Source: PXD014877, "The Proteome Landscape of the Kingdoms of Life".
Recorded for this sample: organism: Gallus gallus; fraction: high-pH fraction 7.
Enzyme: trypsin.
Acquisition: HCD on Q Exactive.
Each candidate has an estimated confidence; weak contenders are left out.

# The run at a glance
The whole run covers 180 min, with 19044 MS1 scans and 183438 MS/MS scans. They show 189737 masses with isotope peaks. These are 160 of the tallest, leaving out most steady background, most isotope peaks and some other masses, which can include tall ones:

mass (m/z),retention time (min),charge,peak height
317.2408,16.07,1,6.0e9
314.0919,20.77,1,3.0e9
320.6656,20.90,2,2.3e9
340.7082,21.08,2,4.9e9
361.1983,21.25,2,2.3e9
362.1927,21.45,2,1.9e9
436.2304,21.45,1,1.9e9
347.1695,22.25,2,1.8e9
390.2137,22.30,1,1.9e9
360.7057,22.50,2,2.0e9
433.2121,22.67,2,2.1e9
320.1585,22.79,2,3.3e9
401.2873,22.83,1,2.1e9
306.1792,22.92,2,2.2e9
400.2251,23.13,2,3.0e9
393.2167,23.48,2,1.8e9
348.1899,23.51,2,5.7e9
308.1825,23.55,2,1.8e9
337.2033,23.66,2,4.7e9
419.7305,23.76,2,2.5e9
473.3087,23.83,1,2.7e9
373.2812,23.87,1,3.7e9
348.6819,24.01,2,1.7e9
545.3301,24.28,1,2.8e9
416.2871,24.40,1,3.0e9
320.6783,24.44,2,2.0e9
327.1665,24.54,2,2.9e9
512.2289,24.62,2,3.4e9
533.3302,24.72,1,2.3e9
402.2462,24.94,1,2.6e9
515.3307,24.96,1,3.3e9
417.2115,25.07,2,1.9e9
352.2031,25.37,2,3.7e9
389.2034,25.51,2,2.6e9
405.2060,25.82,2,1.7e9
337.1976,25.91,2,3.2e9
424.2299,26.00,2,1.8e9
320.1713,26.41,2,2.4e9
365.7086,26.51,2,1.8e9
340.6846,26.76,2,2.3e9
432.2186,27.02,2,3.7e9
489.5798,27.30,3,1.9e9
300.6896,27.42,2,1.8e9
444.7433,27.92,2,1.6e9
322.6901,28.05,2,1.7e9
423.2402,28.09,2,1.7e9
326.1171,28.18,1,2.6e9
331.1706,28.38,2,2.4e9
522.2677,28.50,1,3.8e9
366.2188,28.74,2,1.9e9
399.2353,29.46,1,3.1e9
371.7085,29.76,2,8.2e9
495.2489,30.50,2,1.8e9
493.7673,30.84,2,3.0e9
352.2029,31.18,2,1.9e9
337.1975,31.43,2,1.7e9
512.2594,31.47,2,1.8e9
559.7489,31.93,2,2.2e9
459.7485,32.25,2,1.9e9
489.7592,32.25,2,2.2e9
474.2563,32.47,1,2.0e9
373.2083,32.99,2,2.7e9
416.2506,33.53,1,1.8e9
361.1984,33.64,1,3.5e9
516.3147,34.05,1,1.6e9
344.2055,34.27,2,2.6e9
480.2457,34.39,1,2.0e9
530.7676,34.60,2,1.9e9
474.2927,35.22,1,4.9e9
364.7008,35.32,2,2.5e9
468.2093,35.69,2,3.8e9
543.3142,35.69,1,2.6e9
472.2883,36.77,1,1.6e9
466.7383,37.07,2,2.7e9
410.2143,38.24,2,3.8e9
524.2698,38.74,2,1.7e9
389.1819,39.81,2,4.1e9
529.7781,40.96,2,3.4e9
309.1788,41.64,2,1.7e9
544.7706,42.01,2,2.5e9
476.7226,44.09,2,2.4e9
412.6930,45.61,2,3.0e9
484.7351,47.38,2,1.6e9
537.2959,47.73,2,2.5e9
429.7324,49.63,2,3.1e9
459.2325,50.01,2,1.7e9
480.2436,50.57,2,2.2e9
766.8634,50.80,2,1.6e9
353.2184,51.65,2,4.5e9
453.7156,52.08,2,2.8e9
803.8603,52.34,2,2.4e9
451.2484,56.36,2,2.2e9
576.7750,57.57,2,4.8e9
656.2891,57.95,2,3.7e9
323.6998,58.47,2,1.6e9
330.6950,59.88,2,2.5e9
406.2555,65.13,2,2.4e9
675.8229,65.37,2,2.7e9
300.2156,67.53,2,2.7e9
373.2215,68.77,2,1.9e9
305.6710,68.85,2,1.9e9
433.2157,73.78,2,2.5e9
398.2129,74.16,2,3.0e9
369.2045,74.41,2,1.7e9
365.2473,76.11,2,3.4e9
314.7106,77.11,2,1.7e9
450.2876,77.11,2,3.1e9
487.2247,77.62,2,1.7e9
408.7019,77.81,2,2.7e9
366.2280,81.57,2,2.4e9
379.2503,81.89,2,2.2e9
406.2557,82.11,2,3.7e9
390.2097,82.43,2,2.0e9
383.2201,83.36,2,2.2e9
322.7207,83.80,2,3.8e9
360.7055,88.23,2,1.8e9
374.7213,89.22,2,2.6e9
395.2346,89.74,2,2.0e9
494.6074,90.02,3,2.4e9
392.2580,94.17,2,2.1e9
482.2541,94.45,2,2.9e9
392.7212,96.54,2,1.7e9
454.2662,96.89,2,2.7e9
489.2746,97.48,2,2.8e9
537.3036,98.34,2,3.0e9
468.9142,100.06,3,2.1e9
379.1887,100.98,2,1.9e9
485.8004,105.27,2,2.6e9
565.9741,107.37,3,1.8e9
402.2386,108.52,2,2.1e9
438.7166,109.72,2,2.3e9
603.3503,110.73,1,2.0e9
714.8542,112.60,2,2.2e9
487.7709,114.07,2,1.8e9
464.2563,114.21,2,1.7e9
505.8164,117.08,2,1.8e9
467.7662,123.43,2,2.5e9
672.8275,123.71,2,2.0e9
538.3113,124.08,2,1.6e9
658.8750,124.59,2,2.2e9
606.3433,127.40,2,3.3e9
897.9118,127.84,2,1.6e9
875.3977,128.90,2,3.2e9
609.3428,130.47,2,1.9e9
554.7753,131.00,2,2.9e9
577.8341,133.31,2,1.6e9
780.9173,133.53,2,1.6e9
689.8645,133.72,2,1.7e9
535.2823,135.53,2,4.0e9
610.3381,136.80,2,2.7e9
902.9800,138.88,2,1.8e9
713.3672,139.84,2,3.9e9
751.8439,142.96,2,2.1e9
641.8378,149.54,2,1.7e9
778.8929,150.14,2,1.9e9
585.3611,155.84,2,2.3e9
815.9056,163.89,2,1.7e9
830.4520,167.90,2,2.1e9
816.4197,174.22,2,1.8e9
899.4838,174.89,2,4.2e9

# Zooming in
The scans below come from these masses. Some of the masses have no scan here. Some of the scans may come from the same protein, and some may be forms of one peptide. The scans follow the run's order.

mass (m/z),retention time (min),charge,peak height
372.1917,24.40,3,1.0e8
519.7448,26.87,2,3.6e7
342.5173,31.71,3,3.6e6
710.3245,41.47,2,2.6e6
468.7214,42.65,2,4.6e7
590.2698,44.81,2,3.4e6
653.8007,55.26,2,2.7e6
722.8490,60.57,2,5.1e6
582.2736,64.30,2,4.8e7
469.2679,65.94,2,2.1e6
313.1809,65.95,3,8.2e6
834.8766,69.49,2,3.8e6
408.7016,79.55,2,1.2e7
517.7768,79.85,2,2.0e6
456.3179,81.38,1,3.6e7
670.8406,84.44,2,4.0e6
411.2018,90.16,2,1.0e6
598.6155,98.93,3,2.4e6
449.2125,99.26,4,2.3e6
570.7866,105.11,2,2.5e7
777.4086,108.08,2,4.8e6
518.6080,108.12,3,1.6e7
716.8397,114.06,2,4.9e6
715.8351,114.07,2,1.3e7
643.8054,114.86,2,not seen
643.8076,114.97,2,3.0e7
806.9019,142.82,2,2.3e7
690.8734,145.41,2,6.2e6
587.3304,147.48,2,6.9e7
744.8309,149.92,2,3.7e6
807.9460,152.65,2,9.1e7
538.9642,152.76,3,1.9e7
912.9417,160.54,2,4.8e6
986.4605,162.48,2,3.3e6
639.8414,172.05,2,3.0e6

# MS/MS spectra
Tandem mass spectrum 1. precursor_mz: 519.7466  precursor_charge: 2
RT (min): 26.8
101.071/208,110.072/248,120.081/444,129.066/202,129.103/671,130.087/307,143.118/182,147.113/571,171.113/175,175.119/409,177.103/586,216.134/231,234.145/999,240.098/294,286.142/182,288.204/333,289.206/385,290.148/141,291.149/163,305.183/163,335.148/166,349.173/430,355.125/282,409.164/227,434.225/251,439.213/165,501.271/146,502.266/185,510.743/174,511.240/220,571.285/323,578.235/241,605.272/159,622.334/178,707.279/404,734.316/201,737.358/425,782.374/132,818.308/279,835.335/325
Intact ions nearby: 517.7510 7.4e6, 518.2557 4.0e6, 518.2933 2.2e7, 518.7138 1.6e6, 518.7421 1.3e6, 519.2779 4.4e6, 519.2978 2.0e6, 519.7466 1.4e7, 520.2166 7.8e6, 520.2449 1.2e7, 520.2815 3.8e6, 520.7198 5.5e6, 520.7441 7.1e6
Best hit: [Gln->pyro-Glu]-QQDLHEASK
Certainty: 99%
Source protein: ESF1 nucleolar pre-rRNA processing protein homolog (ESF1, A0A8V0Z8K8)
Assignments: 101.07 = Imm-Q; 110.07 = Imm-H; 129.10 = y1-H2O; 130.09 = y1-NH3; 147.11 = y1; 216.13 = y2-H2O; 234.15 = y2; 240.10 = b2; 286.14 = y5++; 305.18 = y3; 355.13 = b3; 434.23 = y4; 510.74 = precursor-H2O++; 511.24 = precursor-H2O++ 13C; 571.29 = y5; 605.27 = b5; 734.32 = b6; 782.37 = y7-NH3

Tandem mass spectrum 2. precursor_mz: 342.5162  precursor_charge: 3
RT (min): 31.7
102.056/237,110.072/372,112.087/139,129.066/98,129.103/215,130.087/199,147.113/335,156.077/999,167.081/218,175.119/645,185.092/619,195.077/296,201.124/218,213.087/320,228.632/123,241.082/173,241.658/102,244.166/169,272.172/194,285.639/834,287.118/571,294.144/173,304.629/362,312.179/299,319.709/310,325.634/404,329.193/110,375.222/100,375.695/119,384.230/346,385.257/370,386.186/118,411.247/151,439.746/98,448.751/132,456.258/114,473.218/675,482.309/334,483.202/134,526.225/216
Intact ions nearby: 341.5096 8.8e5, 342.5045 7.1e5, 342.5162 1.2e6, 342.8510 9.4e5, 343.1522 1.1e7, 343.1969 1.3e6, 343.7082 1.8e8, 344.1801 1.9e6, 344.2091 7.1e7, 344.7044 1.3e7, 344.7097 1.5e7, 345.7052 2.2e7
Best hit: EEERPPLR
Certainty: 95%
Other possibilities: EEERPLPR (5%)
Source protein: Coatomer subunit beta (COPB1, A0JN39, Bos taurus) (or a close relative)
Assignments for the leading candidate: 102.06 = a1; 112.09 = Imm-R-NH3; 175.12 = y1; 241.08 = b2-H2O; 241.66 = y4++; 319.71 = y5++; 375.22 = y6-H2O++; 384.23 = y6++; 385.26 = y3; 439.75 = y7-H2O++; 448.75 = y7++; 482.31 = y4; 526.23 = b4-H2O

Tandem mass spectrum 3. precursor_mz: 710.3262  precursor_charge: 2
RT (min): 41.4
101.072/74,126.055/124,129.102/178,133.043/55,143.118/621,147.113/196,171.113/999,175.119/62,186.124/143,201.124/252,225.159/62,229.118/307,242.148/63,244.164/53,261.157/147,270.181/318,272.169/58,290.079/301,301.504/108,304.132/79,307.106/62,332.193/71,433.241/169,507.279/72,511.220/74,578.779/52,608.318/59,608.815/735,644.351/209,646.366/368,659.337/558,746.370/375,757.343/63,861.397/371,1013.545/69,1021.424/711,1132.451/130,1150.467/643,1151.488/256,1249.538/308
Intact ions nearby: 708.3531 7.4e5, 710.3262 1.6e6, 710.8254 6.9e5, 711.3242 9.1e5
Best hit: AVVEC[Carbamidomethyl]DSPETANK
Certainty: 99%
Source protein: ESF1 nucleolar pre-rRNA processing protein homolog (ESF1, A0A8V0Z8K8)
Assignments: 129.10 = y1-H2O; 133.04 = Imm-C(cam); 143.12 = a2; 147.11 = y1; 171.11 = b2; 201.12 = int. VE-CO; 229.12 = int. VE; 261.16 = y2; 270.18 = b3; 290.08 = int. EC[Carbamidomethyl]; 332.19 = y3; 433.24 = y4; 511.22 = y9++; 659.34 = y6; 746.37 = y7; 861.40 = y8; 1021.42 = y9; 1132.45 = y10-H2O; 1150.47 = y10; 1249.54 = y11

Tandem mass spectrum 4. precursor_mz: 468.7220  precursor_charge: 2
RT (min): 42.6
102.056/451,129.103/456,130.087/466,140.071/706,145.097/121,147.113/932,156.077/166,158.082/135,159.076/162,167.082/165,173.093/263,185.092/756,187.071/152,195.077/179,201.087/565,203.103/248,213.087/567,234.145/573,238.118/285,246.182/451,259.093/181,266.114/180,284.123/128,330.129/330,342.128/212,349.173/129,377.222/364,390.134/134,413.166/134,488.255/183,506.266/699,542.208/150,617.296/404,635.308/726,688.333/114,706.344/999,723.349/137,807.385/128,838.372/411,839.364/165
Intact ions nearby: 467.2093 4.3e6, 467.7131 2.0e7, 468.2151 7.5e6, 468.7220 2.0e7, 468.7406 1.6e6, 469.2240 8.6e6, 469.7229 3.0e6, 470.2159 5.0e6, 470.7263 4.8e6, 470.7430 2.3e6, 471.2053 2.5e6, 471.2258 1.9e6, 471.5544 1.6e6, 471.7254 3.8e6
Best hit: ETAEEMVK
Certainty: 99%
Source protein: ESF1 nucleolar pre-rRNA processing protein homolog (ESF1, A0A8V0Z8K8)
Assignments: 102.06 = a1; 129.10 = y1-H2O; 130.09 = y1-NH3; 145.10 = int. TA-CO; 147.11 = y1; 173.09 = int. TA; 201.09 = int. AE; 203.10 = a2; 213.09 = b2-H2O; 246.18 = y2; 259.09 = int. EE; 284.12 = b3-H2O; 330.13 = int. AEE; 377.22 = y3; 390.13 = int. EEM; 413.17 = b4-H2O; 488.26 = y4-H2O; 506.27 = y4; 542.21 = b5-H2O; 617.30 = y5-H2O; 635.31 = y5; 688.33 = y6-H2O; 706.34 = y6

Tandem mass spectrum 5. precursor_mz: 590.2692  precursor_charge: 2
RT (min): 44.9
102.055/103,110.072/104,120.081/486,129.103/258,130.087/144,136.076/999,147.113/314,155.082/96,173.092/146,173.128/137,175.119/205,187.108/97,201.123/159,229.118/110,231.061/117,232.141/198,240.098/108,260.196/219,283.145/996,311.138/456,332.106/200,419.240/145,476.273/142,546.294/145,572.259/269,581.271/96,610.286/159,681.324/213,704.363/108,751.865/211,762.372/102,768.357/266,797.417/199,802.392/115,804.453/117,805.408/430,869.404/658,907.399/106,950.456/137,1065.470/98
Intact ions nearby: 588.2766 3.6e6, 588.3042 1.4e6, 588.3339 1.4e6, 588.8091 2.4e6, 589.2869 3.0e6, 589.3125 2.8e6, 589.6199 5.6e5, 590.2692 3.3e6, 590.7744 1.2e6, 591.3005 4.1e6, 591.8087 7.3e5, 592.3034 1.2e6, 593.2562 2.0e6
Best hit: YFTSAAM[Oxidation]GTSK
Certainty: 99%
Source protein: ESF1 nucleolar pre-rRNA processing protein homolog (ESF1, A0A8V0Z8K8)
Assignments: 120.08 = Imm-F; 129.10 = y1-H2O; 130.09 = y1-NH3; 136.08 = Imm-Y; 147.11 = y1; 283.15 = a2; 311.14 = b2; 581.27 = precursor-H2O++; 610.29 = y6; 681.32 = y7; 768.36 = y8; 805.41 = y9-CH4SO; 869.40 = y9

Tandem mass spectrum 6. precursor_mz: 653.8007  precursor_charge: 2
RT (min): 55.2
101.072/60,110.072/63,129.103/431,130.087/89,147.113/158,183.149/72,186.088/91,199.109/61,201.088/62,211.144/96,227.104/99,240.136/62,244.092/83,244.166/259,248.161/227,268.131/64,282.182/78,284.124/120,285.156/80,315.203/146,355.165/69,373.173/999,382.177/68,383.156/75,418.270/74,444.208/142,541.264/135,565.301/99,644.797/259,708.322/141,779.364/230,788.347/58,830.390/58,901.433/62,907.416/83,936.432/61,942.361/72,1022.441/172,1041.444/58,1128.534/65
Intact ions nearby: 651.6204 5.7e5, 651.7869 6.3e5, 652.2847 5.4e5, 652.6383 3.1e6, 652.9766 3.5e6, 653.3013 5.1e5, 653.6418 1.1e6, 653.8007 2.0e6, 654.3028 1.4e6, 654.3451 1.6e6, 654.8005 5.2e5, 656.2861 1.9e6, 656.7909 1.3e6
Best hit: unassigned

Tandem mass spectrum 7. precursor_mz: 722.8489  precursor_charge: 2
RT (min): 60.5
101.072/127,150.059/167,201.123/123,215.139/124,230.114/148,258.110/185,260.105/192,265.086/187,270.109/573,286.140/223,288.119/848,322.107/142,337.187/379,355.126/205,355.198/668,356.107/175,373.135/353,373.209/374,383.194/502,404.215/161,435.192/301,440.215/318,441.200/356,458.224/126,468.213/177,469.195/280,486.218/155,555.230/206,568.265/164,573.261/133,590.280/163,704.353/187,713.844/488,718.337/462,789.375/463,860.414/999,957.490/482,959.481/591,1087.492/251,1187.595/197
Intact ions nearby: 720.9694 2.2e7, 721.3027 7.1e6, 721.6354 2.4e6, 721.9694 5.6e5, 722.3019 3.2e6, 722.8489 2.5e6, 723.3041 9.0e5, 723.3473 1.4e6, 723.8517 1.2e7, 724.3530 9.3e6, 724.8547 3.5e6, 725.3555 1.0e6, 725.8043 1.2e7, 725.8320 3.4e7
Best hit: QEDIVAAGAGEAGEK
Certainty: 99%
Source protein: Chromodomain helicase DNA binding protein 6 (CHD6, A0A8V0ZSJ1)
Assignments: 101.07 = a1; 230.11 = a2; 258.11 = b2; 355.13 = b3-H2O; 356.11 = b3-NH3; 373.14 = b3; 404.22 = y4; 458.22 = a4; 468.21 = b4-H2O; 469.20 = b4-NH3; 486.22 = b4; 568.27 = b5-NH3; 590.28 = y6; 713.84 = precursor-H2O++; 718.34 = y8; 789.38 = y9; 860.41 = y10; 959.48 = y11; 1187.60 = y13

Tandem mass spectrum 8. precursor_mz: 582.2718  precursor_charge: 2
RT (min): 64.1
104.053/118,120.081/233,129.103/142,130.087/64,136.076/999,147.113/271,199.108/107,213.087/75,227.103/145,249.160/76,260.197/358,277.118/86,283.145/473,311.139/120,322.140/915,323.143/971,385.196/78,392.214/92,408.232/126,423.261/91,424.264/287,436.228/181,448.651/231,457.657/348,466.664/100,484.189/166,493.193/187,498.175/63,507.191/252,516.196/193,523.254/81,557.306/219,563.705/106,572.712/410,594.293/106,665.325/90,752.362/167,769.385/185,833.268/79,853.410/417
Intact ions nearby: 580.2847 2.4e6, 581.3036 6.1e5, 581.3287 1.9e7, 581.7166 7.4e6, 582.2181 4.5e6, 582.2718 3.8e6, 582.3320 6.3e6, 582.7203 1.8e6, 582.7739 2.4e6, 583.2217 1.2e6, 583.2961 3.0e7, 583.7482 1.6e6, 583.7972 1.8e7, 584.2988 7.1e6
Against scan 5, the neutral mass is about 15.99 Da lighter. Recurring here: that scan's b2 and y1. Shifted by that mass: scan 5's y6 to 594.29, y7 to 665.33, y8 to 752.36, y9 to 853.41.
Best hit: YFTSAAMGTSK
Certainty: 99%
Source protein: ESF1 nucleolar pre-rRNA processing protein homolog (ESF1, A0A8V0Z8K8)
Assignments: 104.05 = Imm-M; 120.08 = Imm-F; 129.10 = y1-H2O; 130.09 = y1-NH3; 136.08 = Imm-Y; 147.11 = y1; 283.15 = a2; 311.14 = b2; 392.21 = y4; 523.25 = y5; 594.29 = y6; 665.33 = y7; 752.36 = y8; 853.41 = y9

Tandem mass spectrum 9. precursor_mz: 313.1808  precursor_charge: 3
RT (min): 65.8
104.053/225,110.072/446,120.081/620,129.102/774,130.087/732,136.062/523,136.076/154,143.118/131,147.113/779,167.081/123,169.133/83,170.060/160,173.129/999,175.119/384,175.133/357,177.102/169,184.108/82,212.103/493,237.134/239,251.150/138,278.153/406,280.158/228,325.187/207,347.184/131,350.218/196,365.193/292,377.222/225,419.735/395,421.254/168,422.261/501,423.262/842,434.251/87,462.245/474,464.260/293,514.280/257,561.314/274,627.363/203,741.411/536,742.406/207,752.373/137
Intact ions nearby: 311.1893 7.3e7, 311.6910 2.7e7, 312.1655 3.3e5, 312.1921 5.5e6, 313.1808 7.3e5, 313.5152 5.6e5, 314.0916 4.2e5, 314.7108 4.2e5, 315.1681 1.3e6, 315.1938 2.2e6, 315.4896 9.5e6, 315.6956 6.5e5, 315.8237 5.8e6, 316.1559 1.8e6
Best hit: VPNLHVMK
Certainty: 99%
Source protein: Small ribosomal subunit protein eS10 (RPS10, P46783, Homo sapiens) (or a close relative)
Assignments: 104.05 = Imm-M; 110.07 = Imm-H; 129.10 = y1-H2O; 130.09 = y1-NH3; 147.11 = y1; 169.13 = a2; 278.15 = y2; 280.16 = y7+++; 325.19 = int. PNL; 350.22 = int. LHV; 365.19 = int. NLH; 377.22 = y3; 419.74 = y7++; 462.25 = int. PNLH; 464.26 = int. NLHV; 514.28 = y4; 561.31 = b5; 627.36 = y5; 741.41 = y6

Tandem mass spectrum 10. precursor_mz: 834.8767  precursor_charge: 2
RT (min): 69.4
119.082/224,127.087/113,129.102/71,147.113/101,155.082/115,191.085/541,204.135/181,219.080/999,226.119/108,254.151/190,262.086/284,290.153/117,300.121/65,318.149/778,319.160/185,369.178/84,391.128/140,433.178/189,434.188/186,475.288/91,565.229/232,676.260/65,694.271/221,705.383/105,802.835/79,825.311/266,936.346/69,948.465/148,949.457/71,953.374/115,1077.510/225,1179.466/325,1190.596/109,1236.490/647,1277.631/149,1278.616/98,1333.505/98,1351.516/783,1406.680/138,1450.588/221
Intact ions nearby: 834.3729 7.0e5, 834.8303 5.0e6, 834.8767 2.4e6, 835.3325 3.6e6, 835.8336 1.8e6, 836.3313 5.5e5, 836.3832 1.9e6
Best hit: TC[Carbamidomethyl]ESLENETESQIK as its M+1 isotope
Certainty: 99%
Source protein: Chromodomain helicase DNA binding protein 6 (CHD6, A0A8V0ZSJ1)
Assignments: 129.10 = y1-H2O; 147.11 = y1; 262.09 = b2; 391.13 = b3; 475.29 = y4; 705.38 = y6; 948.47 = y8; 1077.51 = y9; 1190.60 = y10; 1277.63 = y11; 1406.68 = y12

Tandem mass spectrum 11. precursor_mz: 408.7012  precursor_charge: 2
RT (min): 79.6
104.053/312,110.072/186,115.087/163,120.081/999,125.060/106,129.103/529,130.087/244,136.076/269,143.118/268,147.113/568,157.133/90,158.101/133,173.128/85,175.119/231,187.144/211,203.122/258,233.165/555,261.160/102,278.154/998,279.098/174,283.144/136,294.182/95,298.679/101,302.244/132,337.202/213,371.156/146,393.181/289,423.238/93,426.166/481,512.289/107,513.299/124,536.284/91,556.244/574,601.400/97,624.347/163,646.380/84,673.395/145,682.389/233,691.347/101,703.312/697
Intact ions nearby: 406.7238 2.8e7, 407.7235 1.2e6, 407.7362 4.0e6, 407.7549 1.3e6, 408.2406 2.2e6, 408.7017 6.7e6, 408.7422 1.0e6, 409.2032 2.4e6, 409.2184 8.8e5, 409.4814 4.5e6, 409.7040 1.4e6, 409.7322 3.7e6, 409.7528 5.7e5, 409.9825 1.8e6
Best hit: no peptide assigned

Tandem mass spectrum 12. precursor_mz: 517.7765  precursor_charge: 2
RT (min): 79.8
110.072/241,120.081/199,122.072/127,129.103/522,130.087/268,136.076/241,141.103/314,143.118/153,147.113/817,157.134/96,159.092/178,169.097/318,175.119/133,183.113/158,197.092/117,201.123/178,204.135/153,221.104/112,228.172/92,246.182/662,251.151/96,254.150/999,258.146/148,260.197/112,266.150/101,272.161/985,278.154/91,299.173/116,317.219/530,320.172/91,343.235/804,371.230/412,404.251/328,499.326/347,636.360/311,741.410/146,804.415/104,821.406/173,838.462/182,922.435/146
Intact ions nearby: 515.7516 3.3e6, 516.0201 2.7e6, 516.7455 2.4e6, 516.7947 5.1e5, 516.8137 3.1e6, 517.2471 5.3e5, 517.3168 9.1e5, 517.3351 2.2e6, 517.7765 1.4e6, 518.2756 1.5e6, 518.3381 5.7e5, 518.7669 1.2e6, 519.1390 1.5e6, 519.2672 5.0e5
Compared with scan 9, the neutral mass is about 97.02 Da heavier. The peaks in common include that scan's y1, y2 and y6.
Best hit: N[Ammonia-loss]VPNLHVMK
Certainty: 75%
Source protein: Small ribosomal subunit protein eS10 (RPS10, P46783, Homo sapiens) (or a close relative), if the peptide is right
Assignments: 110.07 = Imm-H; 129.10 = y1-H2O; 130.09 = y1-NH3; 147.11 = y1; 169.10 = a2; 197.09 = b2; 266.15 = a3; 278.15 = y2; 741.41 = y6; 838.46 = y7

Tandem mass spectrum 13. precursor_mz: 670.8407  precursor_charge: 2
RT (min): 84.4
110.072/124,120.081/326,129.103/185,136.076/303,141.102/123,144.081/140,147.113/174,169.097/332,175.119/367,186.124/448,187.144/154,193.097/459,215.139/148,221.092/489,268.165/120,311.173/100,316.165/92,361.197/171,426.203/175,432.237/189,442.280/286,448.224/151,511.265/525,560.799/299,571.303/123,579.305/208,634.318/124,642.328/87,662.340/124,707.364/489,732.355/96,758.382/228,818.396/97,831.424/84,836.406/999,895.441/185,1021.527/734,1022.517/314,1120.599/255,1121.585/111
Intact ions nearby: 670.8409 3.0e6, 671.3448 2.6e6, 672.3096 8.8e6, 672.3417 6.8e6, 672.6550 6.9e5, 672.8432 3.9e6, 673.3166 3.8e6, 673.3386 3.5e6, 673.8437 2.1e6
Best hit: GYVK[Carbamidomethyl]EQFAWR
Certainty: 75%
Source protein: Small ribosomal subunit protein eS10 (RPS10, P46783, Homo sapiens), if the peptide is right
Assignments: 120.08 = Imm-F; 136.08 = Imm-Y; 175.12 = y1; 193.10 = a2; 221.09 = b2; 361.20 = y2; 432.24 = y3; 511.27 = y7++; 560.80 = y8++; 579.31 = y4; 634.32 = b5; 642.33 = y9++; 707.36 = y5; 818.40 = y6-H2O; 836.41 = y6; 1021.53 = y7; 1120.60 = y8

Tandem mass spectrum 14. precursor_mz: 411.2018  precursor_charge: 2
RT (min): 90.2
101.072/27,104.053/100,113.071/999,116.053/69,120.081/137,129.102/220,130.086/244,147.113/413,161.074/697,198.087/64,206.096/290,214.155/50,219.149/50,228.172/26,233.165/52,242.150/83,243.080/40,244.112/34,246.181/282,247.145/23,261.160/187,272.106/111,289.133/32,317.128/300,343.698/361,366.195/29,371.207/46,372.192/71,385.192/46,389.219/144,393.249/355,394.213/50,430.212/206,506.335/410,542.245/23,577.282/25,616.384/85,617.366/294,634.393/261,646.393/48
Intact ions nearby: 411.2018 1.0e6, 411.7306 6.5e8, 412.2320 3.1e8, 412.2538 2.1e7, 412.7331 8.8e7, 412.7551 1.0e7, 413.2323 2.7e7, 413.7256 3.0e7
Best hit: unidentified

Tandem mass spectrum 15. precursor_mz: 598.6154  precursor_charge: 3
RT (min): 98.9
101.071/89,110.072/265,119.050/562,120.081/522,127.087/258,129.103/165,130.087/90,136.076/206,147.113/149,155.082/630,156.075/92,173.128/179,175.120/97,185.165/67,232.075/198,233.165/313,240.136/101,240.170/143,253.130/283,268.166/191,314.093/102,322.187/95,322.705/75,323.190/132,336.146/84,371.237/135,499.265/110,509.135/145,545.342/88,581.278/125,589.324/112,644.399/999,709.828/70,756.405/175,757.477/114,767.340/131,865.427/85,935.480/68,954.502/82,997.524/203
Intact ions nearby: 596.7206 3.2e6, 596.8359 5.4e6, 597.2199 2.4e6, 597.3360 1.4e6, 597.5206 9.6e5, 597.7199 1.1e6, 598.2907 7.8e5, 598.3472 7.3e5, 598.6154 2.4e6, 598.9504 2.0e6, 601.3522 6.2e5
Best hit: LFDYM[Oxidation]NTHPEFHVK
Certainty: 90%
Source protein: Alpha-mannosidase (MAN2A1, A0A8V0Y7C8)
Assignments: 110.07 = Imm-H; 120.08 = Imm-F; 129.10 = y1-H2O; 130.09 = y1-NH3; 136.08 = Imm-Y; 147.11 = y1; 233.17 = a2; 709.83 = y11++; 756.41 = y6; 767.34 = y12++

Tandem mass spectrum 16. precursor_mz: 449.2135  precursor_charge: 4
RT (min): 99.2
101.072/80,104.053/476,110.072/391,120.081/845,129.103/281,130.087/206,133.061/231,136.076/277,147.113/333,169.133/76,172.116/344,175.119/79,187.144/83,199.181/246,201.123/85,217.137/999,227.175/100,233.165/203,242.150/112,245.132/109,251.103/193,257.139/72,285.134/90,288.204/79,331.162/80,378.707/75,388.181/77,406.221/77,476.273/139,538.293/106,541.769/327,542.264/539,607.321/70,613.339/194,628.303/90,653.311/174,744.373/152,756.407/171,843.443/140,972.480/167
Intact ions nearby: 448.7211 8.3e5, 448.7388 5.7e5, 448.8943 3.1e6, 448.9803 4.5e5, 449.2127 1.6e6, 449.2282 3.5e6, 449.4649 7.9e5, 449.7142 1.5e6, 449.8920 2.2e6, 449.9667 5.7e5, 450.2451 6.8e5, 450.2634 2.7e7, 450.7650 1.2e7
Best hit: LFDYM[Oxidation]NTHPEFHVK
Certainty: 60%
Source protein: Alpha-mannosidase (MAN2A1, A0A8V0Y7C8), if the peptide is right
Assignments: 104.05 = Imm-M; 110.07 = Imm-H; 120.08 = Imm-F; 129.10 = y1-H2O; 130.09 = y1-NH3; 136.08 = Imm-Y; 147.11 = y1; 233.17 = a2; 378.71 = y6++; 628.30 = y10++; 756.41 = y6

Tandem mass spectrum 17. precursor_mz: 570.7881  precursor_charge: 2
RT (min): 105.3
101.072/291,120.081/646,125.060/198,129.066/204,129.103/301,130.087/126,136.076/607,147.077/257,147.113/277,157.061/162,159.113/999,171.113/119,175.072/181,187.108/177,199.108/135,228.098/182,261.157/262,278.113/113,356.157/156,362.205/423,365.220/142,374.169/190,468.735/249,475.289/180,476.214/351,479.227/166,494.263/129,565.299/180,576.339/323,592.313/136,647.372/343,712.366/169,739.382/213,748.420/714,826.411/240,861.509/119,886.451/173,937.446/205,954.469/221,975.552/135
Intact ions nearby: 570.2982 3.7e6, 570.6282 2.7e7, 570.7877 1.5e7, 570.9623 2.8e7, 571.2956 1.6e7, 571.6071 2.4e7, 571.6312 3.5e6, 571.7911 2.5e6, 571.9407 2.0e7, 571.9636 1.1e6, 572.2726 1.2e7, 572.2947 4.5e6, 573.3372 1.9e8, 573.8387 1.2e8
Best hit: SVQNFAEAFK
Certainty: 99%
Source protein: WW domain-containing oxidoreductase (WWOX, Q5F389)
Assignments: 101.07 = Imm-Q; 120.08 = Imm-F; 129.10 = y1-H2O; 130.09 = y1-NH3; 147.11 = y1; 159.11 = a2; 187.11 = b2; 365.22 = y3; 468.74 = y8-H2O++; 494.26 = y4; 565.30 = y5; 712.37 = y6; 826.41 = y7; 937.45 = y8-NH3; 954.47 = y8

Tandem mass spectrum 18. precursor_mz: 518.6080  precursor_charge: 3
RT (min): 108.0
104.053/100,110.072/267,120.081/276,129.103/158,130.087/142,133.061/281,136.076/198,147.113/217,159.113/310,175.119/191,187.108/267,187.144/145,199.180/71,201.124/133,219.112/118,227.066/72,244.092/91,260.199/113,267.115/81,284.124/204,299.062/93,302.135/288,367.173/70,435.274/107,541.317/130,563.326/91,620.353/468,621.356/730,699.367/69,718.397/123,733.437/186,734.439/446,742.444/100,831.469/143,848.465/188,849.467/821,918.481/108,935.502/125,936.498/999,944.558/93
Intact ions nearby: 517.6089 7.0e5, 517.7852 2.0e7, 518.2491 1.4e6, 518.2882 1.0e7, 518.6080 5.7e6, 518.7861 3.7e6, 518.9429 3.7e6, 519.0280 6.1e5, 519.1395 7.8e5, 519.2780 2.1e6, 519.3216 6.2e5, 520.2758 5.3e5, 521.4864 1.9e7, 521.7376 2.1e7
Best hit: DQTQHILNNMVIK
Certainty: 99%
Source protein: Alpha-mannosidase (MAN2A1, A0A8V0Y7C8)
Assignments: 104.05 = Imm-M; 110.07 = Imm-H; 129.10 = y1-H2O; 130.09 = y1-NH3; 147.11 = y1; 227.07 = b2-NH3; 244.09 = b2; 260.20 = y2; 541.32 = y9++; 718.40 = y6; 831.47 = y7; 944.56 = y8
Apparently also in the isolation window: VSDLGQFIR (2+, m/z 517.79): 175.12 = y1; 187.11 = b2; 302.14 = b3; 435.27 = y3; 620.35 = y5; 733.44 = y6; 848.47 = y7; 935.50 = y8

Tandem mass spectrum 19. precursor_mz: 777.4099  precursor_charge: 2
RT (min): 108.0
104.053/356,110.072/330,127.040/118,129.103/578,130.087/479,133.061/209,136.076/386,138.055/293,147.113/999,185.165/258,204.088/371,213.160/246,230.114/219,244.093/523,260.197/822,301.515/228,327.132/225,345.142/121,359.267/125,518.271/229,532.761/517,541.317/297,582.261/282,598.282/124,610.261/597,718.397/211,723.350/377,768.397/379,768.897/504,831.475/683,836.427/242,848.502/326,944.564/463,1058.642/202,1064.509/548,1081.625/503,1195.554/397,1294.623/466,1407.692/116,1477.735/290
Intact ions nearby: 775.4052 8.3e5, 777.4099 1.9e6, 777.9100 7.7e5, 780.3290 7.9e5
The same neutral mass as scan 18, in a different charge state and at about the same time. Recurring here: that scan's b2, y1, y2, y6, y7, y8 and y9++.
Best hit: DQTQHILNNMVIK
Certainty: 99%
Source protein: Alpha-mannosidase (MAN2A1, A0A8V0Y7C8)
Assignments: 104.05 = Imm-M; 110.07 = Imm-H; 129.10 = y1-H2O; 130.09 = y1-NH3; 147.11 = y1; 185.17 = int. VI-CO; 213.16 = int. VI; 230.11 = int. QT; 244.09 = b2; 260.20 = y2; 327.13 = b3-H2O; 345.14 = b3; 359.27 = y3; 532.76 = b9++; 541.32 = y9++; 582.26 = a5; 598.28 = b10++; 610.26 = b5; 718.40 = y6; 723.35 = b6; 768.40 = precursor-H2O++; 768.90 = precursor-NH3++; 831.48 = y7; 836.43 = b7; 944.56 = y8; 1064.51 = b9; 1081.63 = y9; 1195.55 = b10; 1294.62 = b11; 1407.69 = b12

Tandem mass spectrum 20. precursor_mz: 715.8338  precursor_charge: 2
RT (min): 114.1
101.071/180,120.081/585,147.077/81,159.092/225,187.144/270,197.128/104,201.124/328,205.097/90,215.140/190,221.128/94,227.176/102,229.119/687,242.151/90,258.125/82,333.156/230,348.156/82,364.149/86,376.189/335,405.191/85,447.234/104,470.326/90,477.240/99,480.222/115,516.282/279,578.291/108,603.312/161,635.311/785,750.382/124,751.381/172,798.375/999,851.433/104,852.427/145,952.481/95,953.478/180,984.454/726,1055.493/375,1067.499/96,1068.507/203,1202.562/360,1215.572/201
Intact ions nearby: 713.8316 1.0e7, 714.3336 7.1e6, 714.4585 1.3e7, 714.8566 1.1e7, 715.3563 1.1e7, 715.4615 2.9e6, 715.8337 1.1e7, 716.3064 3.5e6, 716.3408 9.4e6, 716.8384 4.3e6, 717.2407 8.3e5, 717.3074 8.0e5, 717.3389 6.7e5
Best hit: VEFAWYGTTSNR
Certainty: 90%
Source protein: Alpha-mannosidase (MAN2A1, A0A8V0Y7C8)
Assignments: 120.08 = Imm-F; 159.09 = Imm-W; 201.12 = a2; 229.12 = b2; 258.13 = int. AW; 348.16 = int. EFA; 376.19 = b3; 405.19 = int. FAW; 477.24 = y4; 578.29 = y5; 635.31 = y6; 798.38 = y7; 984.45 = y8; 1055.49 = b9; 1202.56 = y10
Apparently also in the isolation window: LTFDTTFSPNTGK (2+, m/z 714.85): 215.14 = b2; 516.28 = y5; 603.31 = y6; 750.38 = y7; 952.48 = y9; 1067.50 = y10

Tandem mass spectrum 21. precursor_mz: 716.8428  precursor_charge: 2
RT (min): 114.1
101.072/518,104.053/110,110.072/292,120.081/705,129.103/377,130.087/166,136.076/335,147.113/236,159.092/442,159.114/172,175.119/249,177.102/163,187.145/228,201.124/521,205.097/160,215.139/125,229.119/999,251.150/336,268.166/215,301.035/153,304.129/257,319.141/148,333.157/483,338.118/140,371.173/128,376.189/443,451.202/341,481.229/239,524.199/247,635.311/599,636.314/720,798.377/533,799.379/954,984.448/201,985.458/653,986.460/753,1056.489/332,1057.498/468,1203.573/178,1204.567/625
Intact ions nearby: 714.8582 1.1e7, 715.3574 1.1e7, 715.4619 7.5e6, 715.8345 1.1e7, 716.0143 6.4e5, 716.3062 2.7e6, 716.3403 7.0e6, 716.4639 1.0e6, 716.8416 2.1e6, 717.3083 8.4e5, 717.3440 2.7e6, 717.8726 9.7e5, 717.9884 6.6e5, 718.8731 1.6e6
Best hit: VEFAWYGTTSNR as its M+2 isotope
Certainty: 99%
Source protein: Alpha-mannosidase (MAN2A1, A0A8V0Y7C8)
Assignments: 120.08 = Imm-F; 136.08 = Imm-Y; 159.09 = Imm-W; 175.12 = y1; 201.12 = a2; 229.12 = b2; 376.19 = b3; 635.31 = y6; 636.31 = y6 13C; 798.38 = y7; 799.38 = y7 13C; 984.45 = y8; 985.46 = y8 13C; 986.46 = y8 13C2

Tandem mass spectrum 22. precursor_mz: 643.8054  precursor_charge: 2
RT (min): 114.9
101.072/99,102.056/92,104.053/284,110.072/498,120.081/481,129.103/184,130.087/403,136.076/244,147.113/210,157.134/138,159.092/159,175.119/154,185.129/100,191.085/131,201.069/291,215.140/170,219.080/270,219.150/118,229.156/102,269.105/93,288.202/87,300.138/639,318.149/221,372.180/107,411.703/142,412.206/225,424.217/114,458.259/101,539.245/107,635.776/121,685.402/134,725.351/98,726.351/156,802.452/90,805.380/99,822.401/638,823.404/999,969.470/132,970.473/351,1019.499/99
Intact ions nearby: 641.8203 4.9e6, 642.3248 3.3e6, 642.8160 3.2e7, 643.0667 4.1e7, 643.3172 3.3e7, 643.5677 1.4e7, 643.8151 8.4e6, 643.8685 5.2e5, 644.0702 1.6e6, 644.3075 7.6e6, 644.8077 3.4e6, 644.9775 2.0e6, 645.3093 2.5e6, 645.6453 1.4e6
Best hit: MSVFPSVDNYK
Certainty: 99%
Source protein: Alpha-mannosidase (MAN2A1, A0A8V0Y7C8)
Assignments: 104.05 = Imm-M; 120.08 = Imm-F; 129.10 = y1-H2O; 130.09 = y1-NH3; 136.08 = Imm-Y; 147.11 = y1; 191.09 = a2; 201.07 = b2-H2O; 219.08 = b2; 300.14 = b3-H2O; 318.15 = b3; 411.70 = y7++; 424.22 = y3; 539.25 = y4; 725.35 = y6; 805.38 = y7-NH3; 822.40 = y7; 969.47 = y8

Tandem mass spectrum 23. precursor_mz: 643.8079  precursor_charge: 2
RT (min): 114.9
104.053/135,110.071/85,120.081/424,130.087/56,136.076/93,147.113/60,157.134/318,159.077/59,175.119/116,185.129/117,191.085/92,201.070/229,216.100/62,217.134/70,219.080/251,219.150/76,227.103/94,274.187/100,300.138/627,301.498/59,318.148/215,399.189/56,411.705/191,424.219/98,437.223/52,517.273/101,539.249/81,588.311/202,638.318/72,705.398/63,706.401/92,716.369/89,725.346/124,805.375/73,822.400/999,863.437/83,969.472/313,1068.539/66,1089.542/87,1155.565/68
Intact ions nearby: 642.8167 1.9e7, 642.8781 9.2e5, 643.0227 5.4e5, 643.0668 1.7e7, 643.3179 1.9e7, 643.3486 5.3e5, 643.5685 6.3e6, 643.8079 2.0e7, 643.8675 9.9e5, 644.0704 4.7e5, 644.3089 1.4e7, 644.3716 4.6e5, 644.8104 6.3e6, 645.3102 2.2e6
The same precursor as scan 22 and at about the same time. Shared peaks include that scan's b3, y1, y3, y4, y6, y7, y7++ and y8.
Best hit: MSVFPSVDNYK
Certainty: 99%
Source protein: Alpha-mannosidase (MAN2A1, A0A8V0Y7C8)
Assignments: 104.05 = Imm-M; 120.08 = Imm-F; 130.09 = y1-NH3; 136.08 = Imm-Y; 147.11 = y1; 191.09 = a2; 201.07 = b2-H2O; 219.08 = b2; 300.14 = b3-H2O; 318.15 = b3; 399.19 = int. PSVD; 411.71 = y7++; 424.22 = y3; 539.25 = y4; 638.32 = y5; 725.35 = y6; 805.38 = y7-NH3; 822.40 = y7; 969.47 = y8; 1068.54 = y9; 1155.57 = y10

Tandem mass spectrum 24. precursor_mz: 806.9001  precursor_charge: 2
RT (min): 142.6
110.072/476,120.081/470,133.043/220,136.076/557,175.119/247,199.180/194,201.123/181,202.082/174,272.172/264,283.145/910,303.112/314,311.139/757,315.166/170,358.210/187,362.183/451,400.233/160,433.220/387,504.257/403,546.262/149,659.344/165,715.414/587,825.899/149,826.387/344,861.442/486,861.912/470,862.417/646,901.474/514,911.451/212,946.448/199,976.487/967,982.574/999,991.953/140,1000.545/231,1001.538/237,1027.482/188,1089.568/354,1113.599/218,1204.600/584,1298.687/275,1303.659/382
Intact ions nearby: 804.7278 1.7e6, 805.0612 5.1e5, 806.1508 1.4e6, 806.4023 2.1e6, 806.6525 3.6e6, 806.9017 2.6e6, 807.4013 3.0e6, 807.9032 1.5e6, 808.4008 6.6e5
Best hit: FYVDLNGYQIQPR
Certainty: 50%
Source protein: Alpha-mannosidase (MAN2A1, A0A8V0Y7C8), if the peptide is right
Assignments: 120.08 = Imm-F; 136.08 = Imm-Y; 175.12 = y1; 272.17 = y2; 283.15 = a2; 311.14 = b2; 400.23 = y3

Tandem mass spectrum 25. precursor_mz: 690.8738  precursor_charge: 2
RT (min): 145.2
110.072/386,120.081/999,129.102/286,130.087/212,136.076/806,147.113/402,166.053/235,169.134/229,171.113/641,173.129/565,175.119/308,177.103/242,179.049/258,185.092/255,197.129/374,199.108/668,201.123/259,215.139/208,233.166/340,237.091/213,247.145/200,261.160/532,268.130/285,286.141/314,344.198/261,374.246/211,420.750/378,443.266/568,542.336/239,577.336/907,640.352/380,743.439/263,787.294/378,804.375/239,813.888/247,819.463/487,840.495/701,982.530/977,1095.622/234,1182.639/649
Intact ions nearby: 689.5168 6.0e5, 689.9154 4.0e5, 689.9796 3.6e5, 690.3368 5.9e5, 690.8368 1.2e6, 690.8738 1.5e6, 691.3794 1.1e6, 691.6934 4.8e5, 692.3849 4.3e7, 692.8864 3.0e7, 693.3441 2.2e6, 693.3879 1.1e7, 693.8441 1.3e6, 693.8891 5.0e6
Best hit: TPSLYELPYGIK
Certainty: 99%
Source protein: CMP-N-acetylneuraminate-beta-galactosamide-alpha-2,3-sialyltransferase 4 (ST3GAL4, A0A8V1A329)
Assignments: 129.10 = y1-H2O; 130.09 = y1-NH3; 136.08 = Imm-Y; 147.11 = y1; 171.11 = a2; 173.13 = int. SL-CO; 185.09 = int. PS; 199.11 = b2; 201.12 = int. SL; 268.13 = b3-H2O; 286.14 = b3; 577.34 = y5; 640.35 = y11++; 819.46 = y7; 982.53 = y8; 1182.64 = y10

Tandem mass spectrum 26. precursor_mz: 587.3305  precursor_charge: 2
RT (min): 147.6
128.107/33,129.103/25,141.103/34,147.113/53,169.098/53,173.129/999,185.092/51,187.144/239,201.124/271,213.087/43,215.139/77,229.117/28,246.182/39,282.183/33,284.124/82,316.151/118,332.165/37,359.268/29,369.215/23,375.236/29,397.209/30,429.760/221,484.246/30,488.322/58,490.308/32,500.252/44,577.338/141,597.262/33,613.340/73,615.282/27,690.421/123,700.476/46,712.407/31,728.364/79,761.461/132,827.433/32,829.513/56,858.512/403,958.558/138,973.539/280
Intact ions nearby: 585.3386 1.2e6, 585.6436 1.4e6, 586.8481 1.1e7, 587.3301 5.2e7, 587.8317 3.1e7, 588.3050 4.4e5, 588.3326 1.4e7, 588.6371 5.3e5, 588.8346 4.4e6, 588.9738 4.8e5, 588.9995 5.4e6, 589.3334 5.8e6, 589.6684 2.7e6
Best hit: SIDPALSMLVK
Certainty: 99%
Source protein: ESF1 nucleolar pre-rRNA processing protein homolog (ESF1, A0A8V0Z8K8)
Assignments: 129.10 = y1-H2O; 141.10 = int. PA-CO; 147.11 = y1; 169.10 = int. PA; 173.13 = a2; 185.09 = int. DP-CO; 201.12 = b2; 213.09 = int. DP; 229.12 = int. ID; 246.18 = y2; 282.18 = int. PAL; 284.12 = int. DPA; 316.15 = b3; 332.17 = int. LSM; 359.27 = y3; 369.22 = int. PALS; 397.21 = int. IDPA; 429.76 = y8++; 490.31 = y4; 500.25 = int. PALSM; 577.34 = y5; 613.34 = int. PALSML; 690.42 = y6; 761.46 = y7; 858.51 = y8; 973.54 = y9

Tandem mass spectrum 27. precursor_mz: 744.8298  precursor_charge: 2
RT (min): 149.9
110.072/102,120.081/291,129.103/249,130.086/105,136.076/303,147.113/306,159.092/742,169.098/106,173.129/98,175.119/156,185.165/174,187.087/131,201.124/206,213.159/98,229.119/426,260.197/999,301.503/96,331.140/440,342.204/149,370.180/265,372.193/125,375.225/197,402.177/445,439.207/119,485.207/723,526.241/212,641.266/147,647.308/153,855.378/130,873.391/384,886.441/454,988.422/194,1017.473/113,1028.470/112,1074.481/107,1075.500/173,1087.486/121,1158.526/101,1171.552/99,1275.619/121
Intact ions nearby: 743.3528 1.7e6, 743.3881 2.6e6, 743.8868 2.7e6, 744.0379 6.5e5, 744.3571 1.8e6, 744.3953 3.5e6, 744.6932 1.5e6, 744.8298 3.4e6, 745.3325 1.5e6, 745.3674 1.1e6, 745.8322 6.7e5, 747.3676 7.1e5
Best hit: SGWAVDPFGHSPTM
Certainty: 85%
Source protein: Alpha-mannosidase (MAN2A1, A0A8V0Y7C8)
Assignments: 110.07 = Imm-H; 120.08 = Imm-F; 159.09 = Imm-W; 331.14 = b3; 402.18 = b4; 439.21 = int. PFGH; 526.24 = int. PFGHS; 855.38 = y8-H2O; 873.39 = y8; 988.42 = y9; 1087.49 = y10; 1158.53 = y11

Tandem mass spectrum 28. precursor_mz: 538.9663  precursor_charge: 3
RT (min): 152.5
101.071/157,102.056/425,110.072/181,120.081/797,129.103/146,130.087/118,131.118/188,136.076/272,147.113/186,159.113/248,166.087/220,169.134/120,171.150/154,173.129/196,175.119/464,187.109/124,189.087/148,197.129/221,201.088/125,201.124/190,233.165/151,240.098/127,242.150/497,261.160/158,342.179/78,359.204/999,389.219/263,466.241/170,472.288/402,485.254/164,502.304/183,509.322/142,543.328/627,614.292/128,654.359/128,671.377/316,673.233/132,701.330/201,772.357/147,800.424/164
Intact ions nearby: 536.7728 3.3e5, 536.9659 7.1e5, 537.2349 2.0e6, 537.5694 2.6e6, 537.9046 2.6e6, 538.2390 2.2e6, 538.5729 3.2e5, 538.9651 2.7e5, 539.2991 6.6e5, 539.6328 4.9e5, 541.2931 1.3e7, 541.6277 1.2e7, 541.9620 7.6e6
Best hit: LQFILAEEQALPSR
Certainty: 99%
Source protein: Dynactin subunit 3 (DCTN3, A0A8V0Y2J9)
Assignments: 101.07 = Imm-Q; 102.06 = Imm-E; 120.08 = Imm-F; 175.12 = y1; 201.09 = int. AE; 233.17 = int. FI-CO; 242.15 = b2; 261.16 = int. FI; 342.18 = y3-NH3; 359.20 = y3; 389.22 = b3; 472.29 = y4; 502.30 = b4; 543.33 = y5; 654.36 = y6-NH3; 800.42 = y7

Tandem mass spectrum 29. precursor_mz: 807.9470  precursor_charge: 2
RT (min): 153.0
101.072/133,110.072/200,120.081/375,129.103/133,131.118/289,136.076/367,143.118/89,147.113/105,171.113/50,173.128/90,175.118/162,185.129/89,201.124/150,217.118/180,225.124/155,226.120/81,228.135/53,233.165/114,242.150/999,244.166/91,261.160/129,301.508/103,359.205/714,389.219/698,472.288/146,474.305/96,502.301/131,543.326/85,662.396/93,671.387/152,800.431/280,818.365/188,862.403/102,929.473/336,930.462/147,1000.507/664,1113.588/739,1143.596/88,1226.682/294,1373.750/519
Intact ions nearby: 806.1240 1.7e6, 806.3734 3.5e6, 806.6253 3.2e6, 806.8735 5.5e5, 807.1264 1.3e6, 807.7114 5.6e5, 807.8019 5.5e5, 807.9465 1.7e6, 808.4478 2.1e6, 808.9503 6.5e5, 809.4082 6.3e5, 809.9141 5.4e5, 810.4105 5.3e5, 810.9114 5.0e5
Same neutral mass as scan 28, in a different charge state and at about the same time. Shared peaks include scan 28's b2, b3, b4, y1, y3, y4, y5 and y7.
Best hit: LQFILAEEQALPSR
Certainty: 99%
Source protein: Dynactin subunit 3 (DCTN3, A0A8V0Y2J9)
Assignments: 101.07 = Imm-Q; 120.08 = Imm-F; 175.12 = y1; 185.13 = int. LA; 225.12 = b2-NH3; 233.17 = int. FI-CO; 242.15 = b2; 261.16 = int. FI; 359.21 = y3; 389.22 = b3; 472.29 = y4; 474.31 = a4; 502.30 = b4; 543.33 = y5; 671.39 = y6; 800.43 = y7; 929.47 = y8; 1000.51 = y9; 1113.59 = y10; 1143.60 = b10; 1226.68 = y11; 1373.75 = y12

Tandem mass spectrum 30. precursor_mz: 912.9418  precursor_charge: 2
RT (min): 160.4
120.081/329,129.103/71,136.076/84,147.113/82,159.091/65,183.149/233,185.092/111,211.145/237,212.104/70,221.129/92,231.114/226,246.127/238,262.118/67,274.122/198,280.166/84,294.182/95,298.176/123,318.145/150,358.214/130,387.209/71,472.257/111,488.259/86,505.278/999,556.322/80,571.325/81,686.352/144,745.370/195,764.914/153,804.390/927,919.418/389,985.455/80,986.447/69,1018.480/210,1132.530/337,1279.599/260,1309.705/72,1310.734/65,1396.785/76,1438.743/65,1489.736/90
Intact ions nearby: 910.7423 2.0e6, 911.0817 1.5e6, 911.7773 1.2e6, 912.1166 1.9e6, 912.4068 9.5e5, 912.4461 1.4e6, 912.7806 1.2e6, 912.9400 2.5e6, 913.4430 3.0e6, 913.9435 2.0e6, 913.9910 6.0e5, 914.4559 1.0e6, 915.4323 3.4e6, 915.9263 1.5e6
Best hit: FTSPLFNVDPSDPNFK
Certainty: 99%
Source protein: ESF1 nucleolar pre-rRNA processing protein homolog (ESF1, A0A8V0Z8K8)
Assignments: 120.08 = Imm-F; 129.10 = y1-H2O; 147.11 = y1; 183.15 = int. PL-CO; 185.09 = int. SP; 211.15 = int. PL; 212.10 = int. PN; 221.13 = a2; 231.11 = b2-H2O; 262.12 = int. FN; 280.17 = int. SPL-H2O; 294.18 = y2; 298.18 = int. SPL; 318.15 = b3-H2O; 358.21 = int. PLF; 472.26 = int. PLFN; 505.28 = y4; 571.33 = int. PLFNV; 686.35 = int. PLFNVD; 745.37 = y13++; 804.39 = y7; 919.42 = y8; 1018.48 = y9; 1132.53 = y10; 1279.60 = y11; 1489.74 = y13

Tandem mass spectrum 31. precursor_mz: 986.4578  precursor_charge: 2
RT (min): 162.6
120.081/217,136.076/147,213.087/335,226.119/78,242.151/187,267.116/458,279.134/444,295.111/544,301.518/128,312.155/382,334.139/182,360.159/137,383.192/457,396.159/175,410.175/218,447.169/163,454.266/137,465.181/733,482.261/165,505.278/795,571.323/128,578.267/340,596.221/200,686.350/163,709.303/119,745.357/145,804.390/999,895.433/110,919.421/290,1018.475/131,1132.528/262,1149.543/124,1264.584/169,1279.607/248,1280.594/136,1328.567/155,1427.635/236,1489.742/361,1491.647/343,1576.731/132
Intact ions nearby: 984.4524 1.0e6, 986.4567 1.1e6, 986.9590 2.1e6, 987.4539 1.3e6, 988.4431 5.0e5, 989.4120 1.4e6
Compared with scan 30, the neutral mass is about 147.03 Da heavier. Recurring here: scan 30's y4, y7, y8, y9, y10, y11, y13 and y13++.
Best hit: M[Oxidation]FTSPLFNVDPSDPNFK
Certainty: 99%
Source protein: ESF1 nucleolar pre-rRNA processing protein homolog (ESF1, A0A8V0Z8K8)
Assignments: 120.08 = Imm-F; 213.09 = int. DP; 267.12 = a2; 295.11 = b2; 312.16 = int. VDP; 396.16 = b3; 465.18 = b4-H2O; 505.28 = y4; 571.32 = int. PLFNV; 686.35 = int. PLFNVD; 745.36 = y13++; 804.39 = y7; 919.42 = y8; 1018.48 = y9; 1132.53 = y10; 1279.61 = y11; 1489.74 = y13

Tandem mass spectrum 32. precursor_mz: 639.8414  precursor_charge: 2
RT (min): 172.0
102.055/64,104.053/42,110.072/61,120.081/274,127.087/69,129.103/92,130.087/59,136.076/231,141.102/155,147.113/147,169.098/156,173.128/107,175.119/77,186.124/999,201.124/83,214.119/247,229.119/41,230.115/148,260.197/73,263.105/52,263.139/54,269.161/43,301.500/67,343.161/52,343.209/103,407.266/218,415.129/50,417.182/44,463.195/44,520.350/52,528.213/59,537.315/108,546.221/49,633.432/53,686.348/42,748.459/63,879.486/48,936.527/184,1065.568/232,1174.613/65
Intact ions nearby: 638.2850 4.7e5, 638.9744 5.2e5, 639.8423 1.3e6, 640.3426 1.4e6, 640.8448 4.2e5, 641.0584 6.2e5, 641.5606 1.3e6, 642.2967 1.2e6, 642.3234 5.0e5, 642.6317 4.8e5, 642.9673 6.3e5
Best hit: NVEGMDLIFLK
Certainty: 99%
Source protein: Chromodomain helicase DNA binding protein 6 (CHD6, A0A8V0ZSJ1)
Assignments: 102.06 = Imm-E; 104.05 = Imm-M; 120.08 = Imm-F; 129.10 = y1-H2O; 130.09 = y1-NH3; 147.11 = y1; 186.12 = a2; 201.12 = int. VE-CO; 214.12 = b2; 229.12 = int. VE; 260.20 = y2; 343.16 = b3; 407.27 = y3; 417.18 = int. VEGM; 520.35 = y4; 633.43 = y5; 748.46 = y6; 936.53 = y8; 1065.57 = y9

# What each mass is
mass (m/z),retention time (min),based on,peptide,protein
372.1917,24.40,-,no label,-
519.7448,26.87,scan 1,[Gln->pyro-Glu]-QQDLHEASK,ESF1
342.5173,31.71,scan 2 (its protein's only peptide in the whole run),EEERPPLR,COPB1 (or a close relative) (rests on one peptide)
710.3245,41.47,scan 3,AVVEC[Carbamidomethyl]DSPETANK,ESF1
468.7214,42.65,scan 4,ETAEEMVK,ESF1
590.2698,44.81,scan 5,YFTSAAM[Oxidation]GTSK,ESF1
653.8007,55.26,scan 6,no label,-
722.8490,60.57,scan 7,QEDIVAAGAGEAGEK,CHD6
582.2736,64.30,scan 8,YFTSAAMGTSK,ESF1
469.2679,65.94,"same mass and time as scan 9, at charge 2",VPNLHVMK,RPS10 (or a close relative)
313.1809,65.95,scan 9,VPNLHVMK,RPS10 (or a close relative)
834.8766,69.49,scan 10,TC[Carbamidomethyl]ESLENETESQIK as its M+1 isotope,CHD6
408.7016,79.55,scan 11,no label,-
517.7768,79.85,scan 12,N[Ammonia-loss]VPNLHVMK (uncertain),"RPS10 (or a close relative), if the peptide is right"
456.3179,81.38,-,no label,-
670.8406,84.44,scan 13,GYVK[Carbamidomethyl]EQFAWR (uncertain),"RPS10, if the peptide is right"
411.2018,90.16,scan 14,no label,-
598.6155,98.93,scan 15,LFDYM[Oxidation]NTHPEFHVK,MAN2A1
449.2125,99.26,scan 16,LFDYM[Oxidation]NTHPEFHVK (uncertain),"MAN2A1, if the peptide is right"
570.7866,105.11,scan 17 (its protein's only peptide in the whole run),SVQNFAEAFK,WWOX (rests on one peptide)
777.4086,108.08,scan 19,DQTQHILNNMVIK,MAN2A1
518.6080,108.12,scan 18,DQTQHILNNMVIK,MAN2A1
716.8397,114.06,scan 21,VEFAWYGTTSNR as its M+2 isotope,MAN2A1
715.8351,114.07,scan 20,VEFAWYGTTSNR,MAN2A1
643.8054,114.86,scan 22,MSVFPSVDNYK,MAN2A1
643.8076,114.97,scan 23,MSVFPSVDNYK,MAN2A1
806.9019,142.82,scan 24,FYVDLNGYQIQPR (only a guess),"MAN2A1, if the peptide is right"
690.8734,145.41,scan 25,TPSLYELPYGIK,ST3GAL4
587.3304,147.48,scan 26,SIDPALSMLVK,ESF1
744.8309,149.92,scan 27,SGWAVDPFGHSPTM,MAN2A1
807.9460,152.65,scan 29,LQFILAEEQALPSR,DCTN3
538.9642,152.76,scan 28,LQFILAEEQALPSR,DCTN3
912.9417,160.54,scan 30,FTSPLFNVDPSDPNFK,ESF1
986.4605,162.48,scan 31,M[Oxidation]FTSPLFNVDPSDPNFK,ESF1
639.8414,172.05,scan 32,NVEGMDLIFLK,CHD6

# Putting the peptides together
- Scans 1, 3, 4, 5, 8, 26, 30 and 31: 7 peptides of ESF1 nucleolar pre-rRNA processing protein homolog (ESF1, A0A8V0Z8K8). These scans cover residues 428-440, 488-498, 602-609, 752-768, 788-796 and 810-820 of its 838 residues.
- Scans 7, 10 and 32: 3 peptides of Chromodomain helicase DNA binding protein 6 (CHD6, A0A8V0ZSJ1). These scans cover residues 1348-1362, 1644-1657 and 2274-2284 of its 2728 residues.
- Scans 15, 18, 19, 20, 21, 22, 23 and 27: 5 peptides of Alpha-mannosidase (MAN2A1, A0A8V0Y7C8). These scans cover residues 192-204, 286-299, 447-460, 547-557 and 800-811 of its 1153 residues. Scans 16 and 24 may belong here too.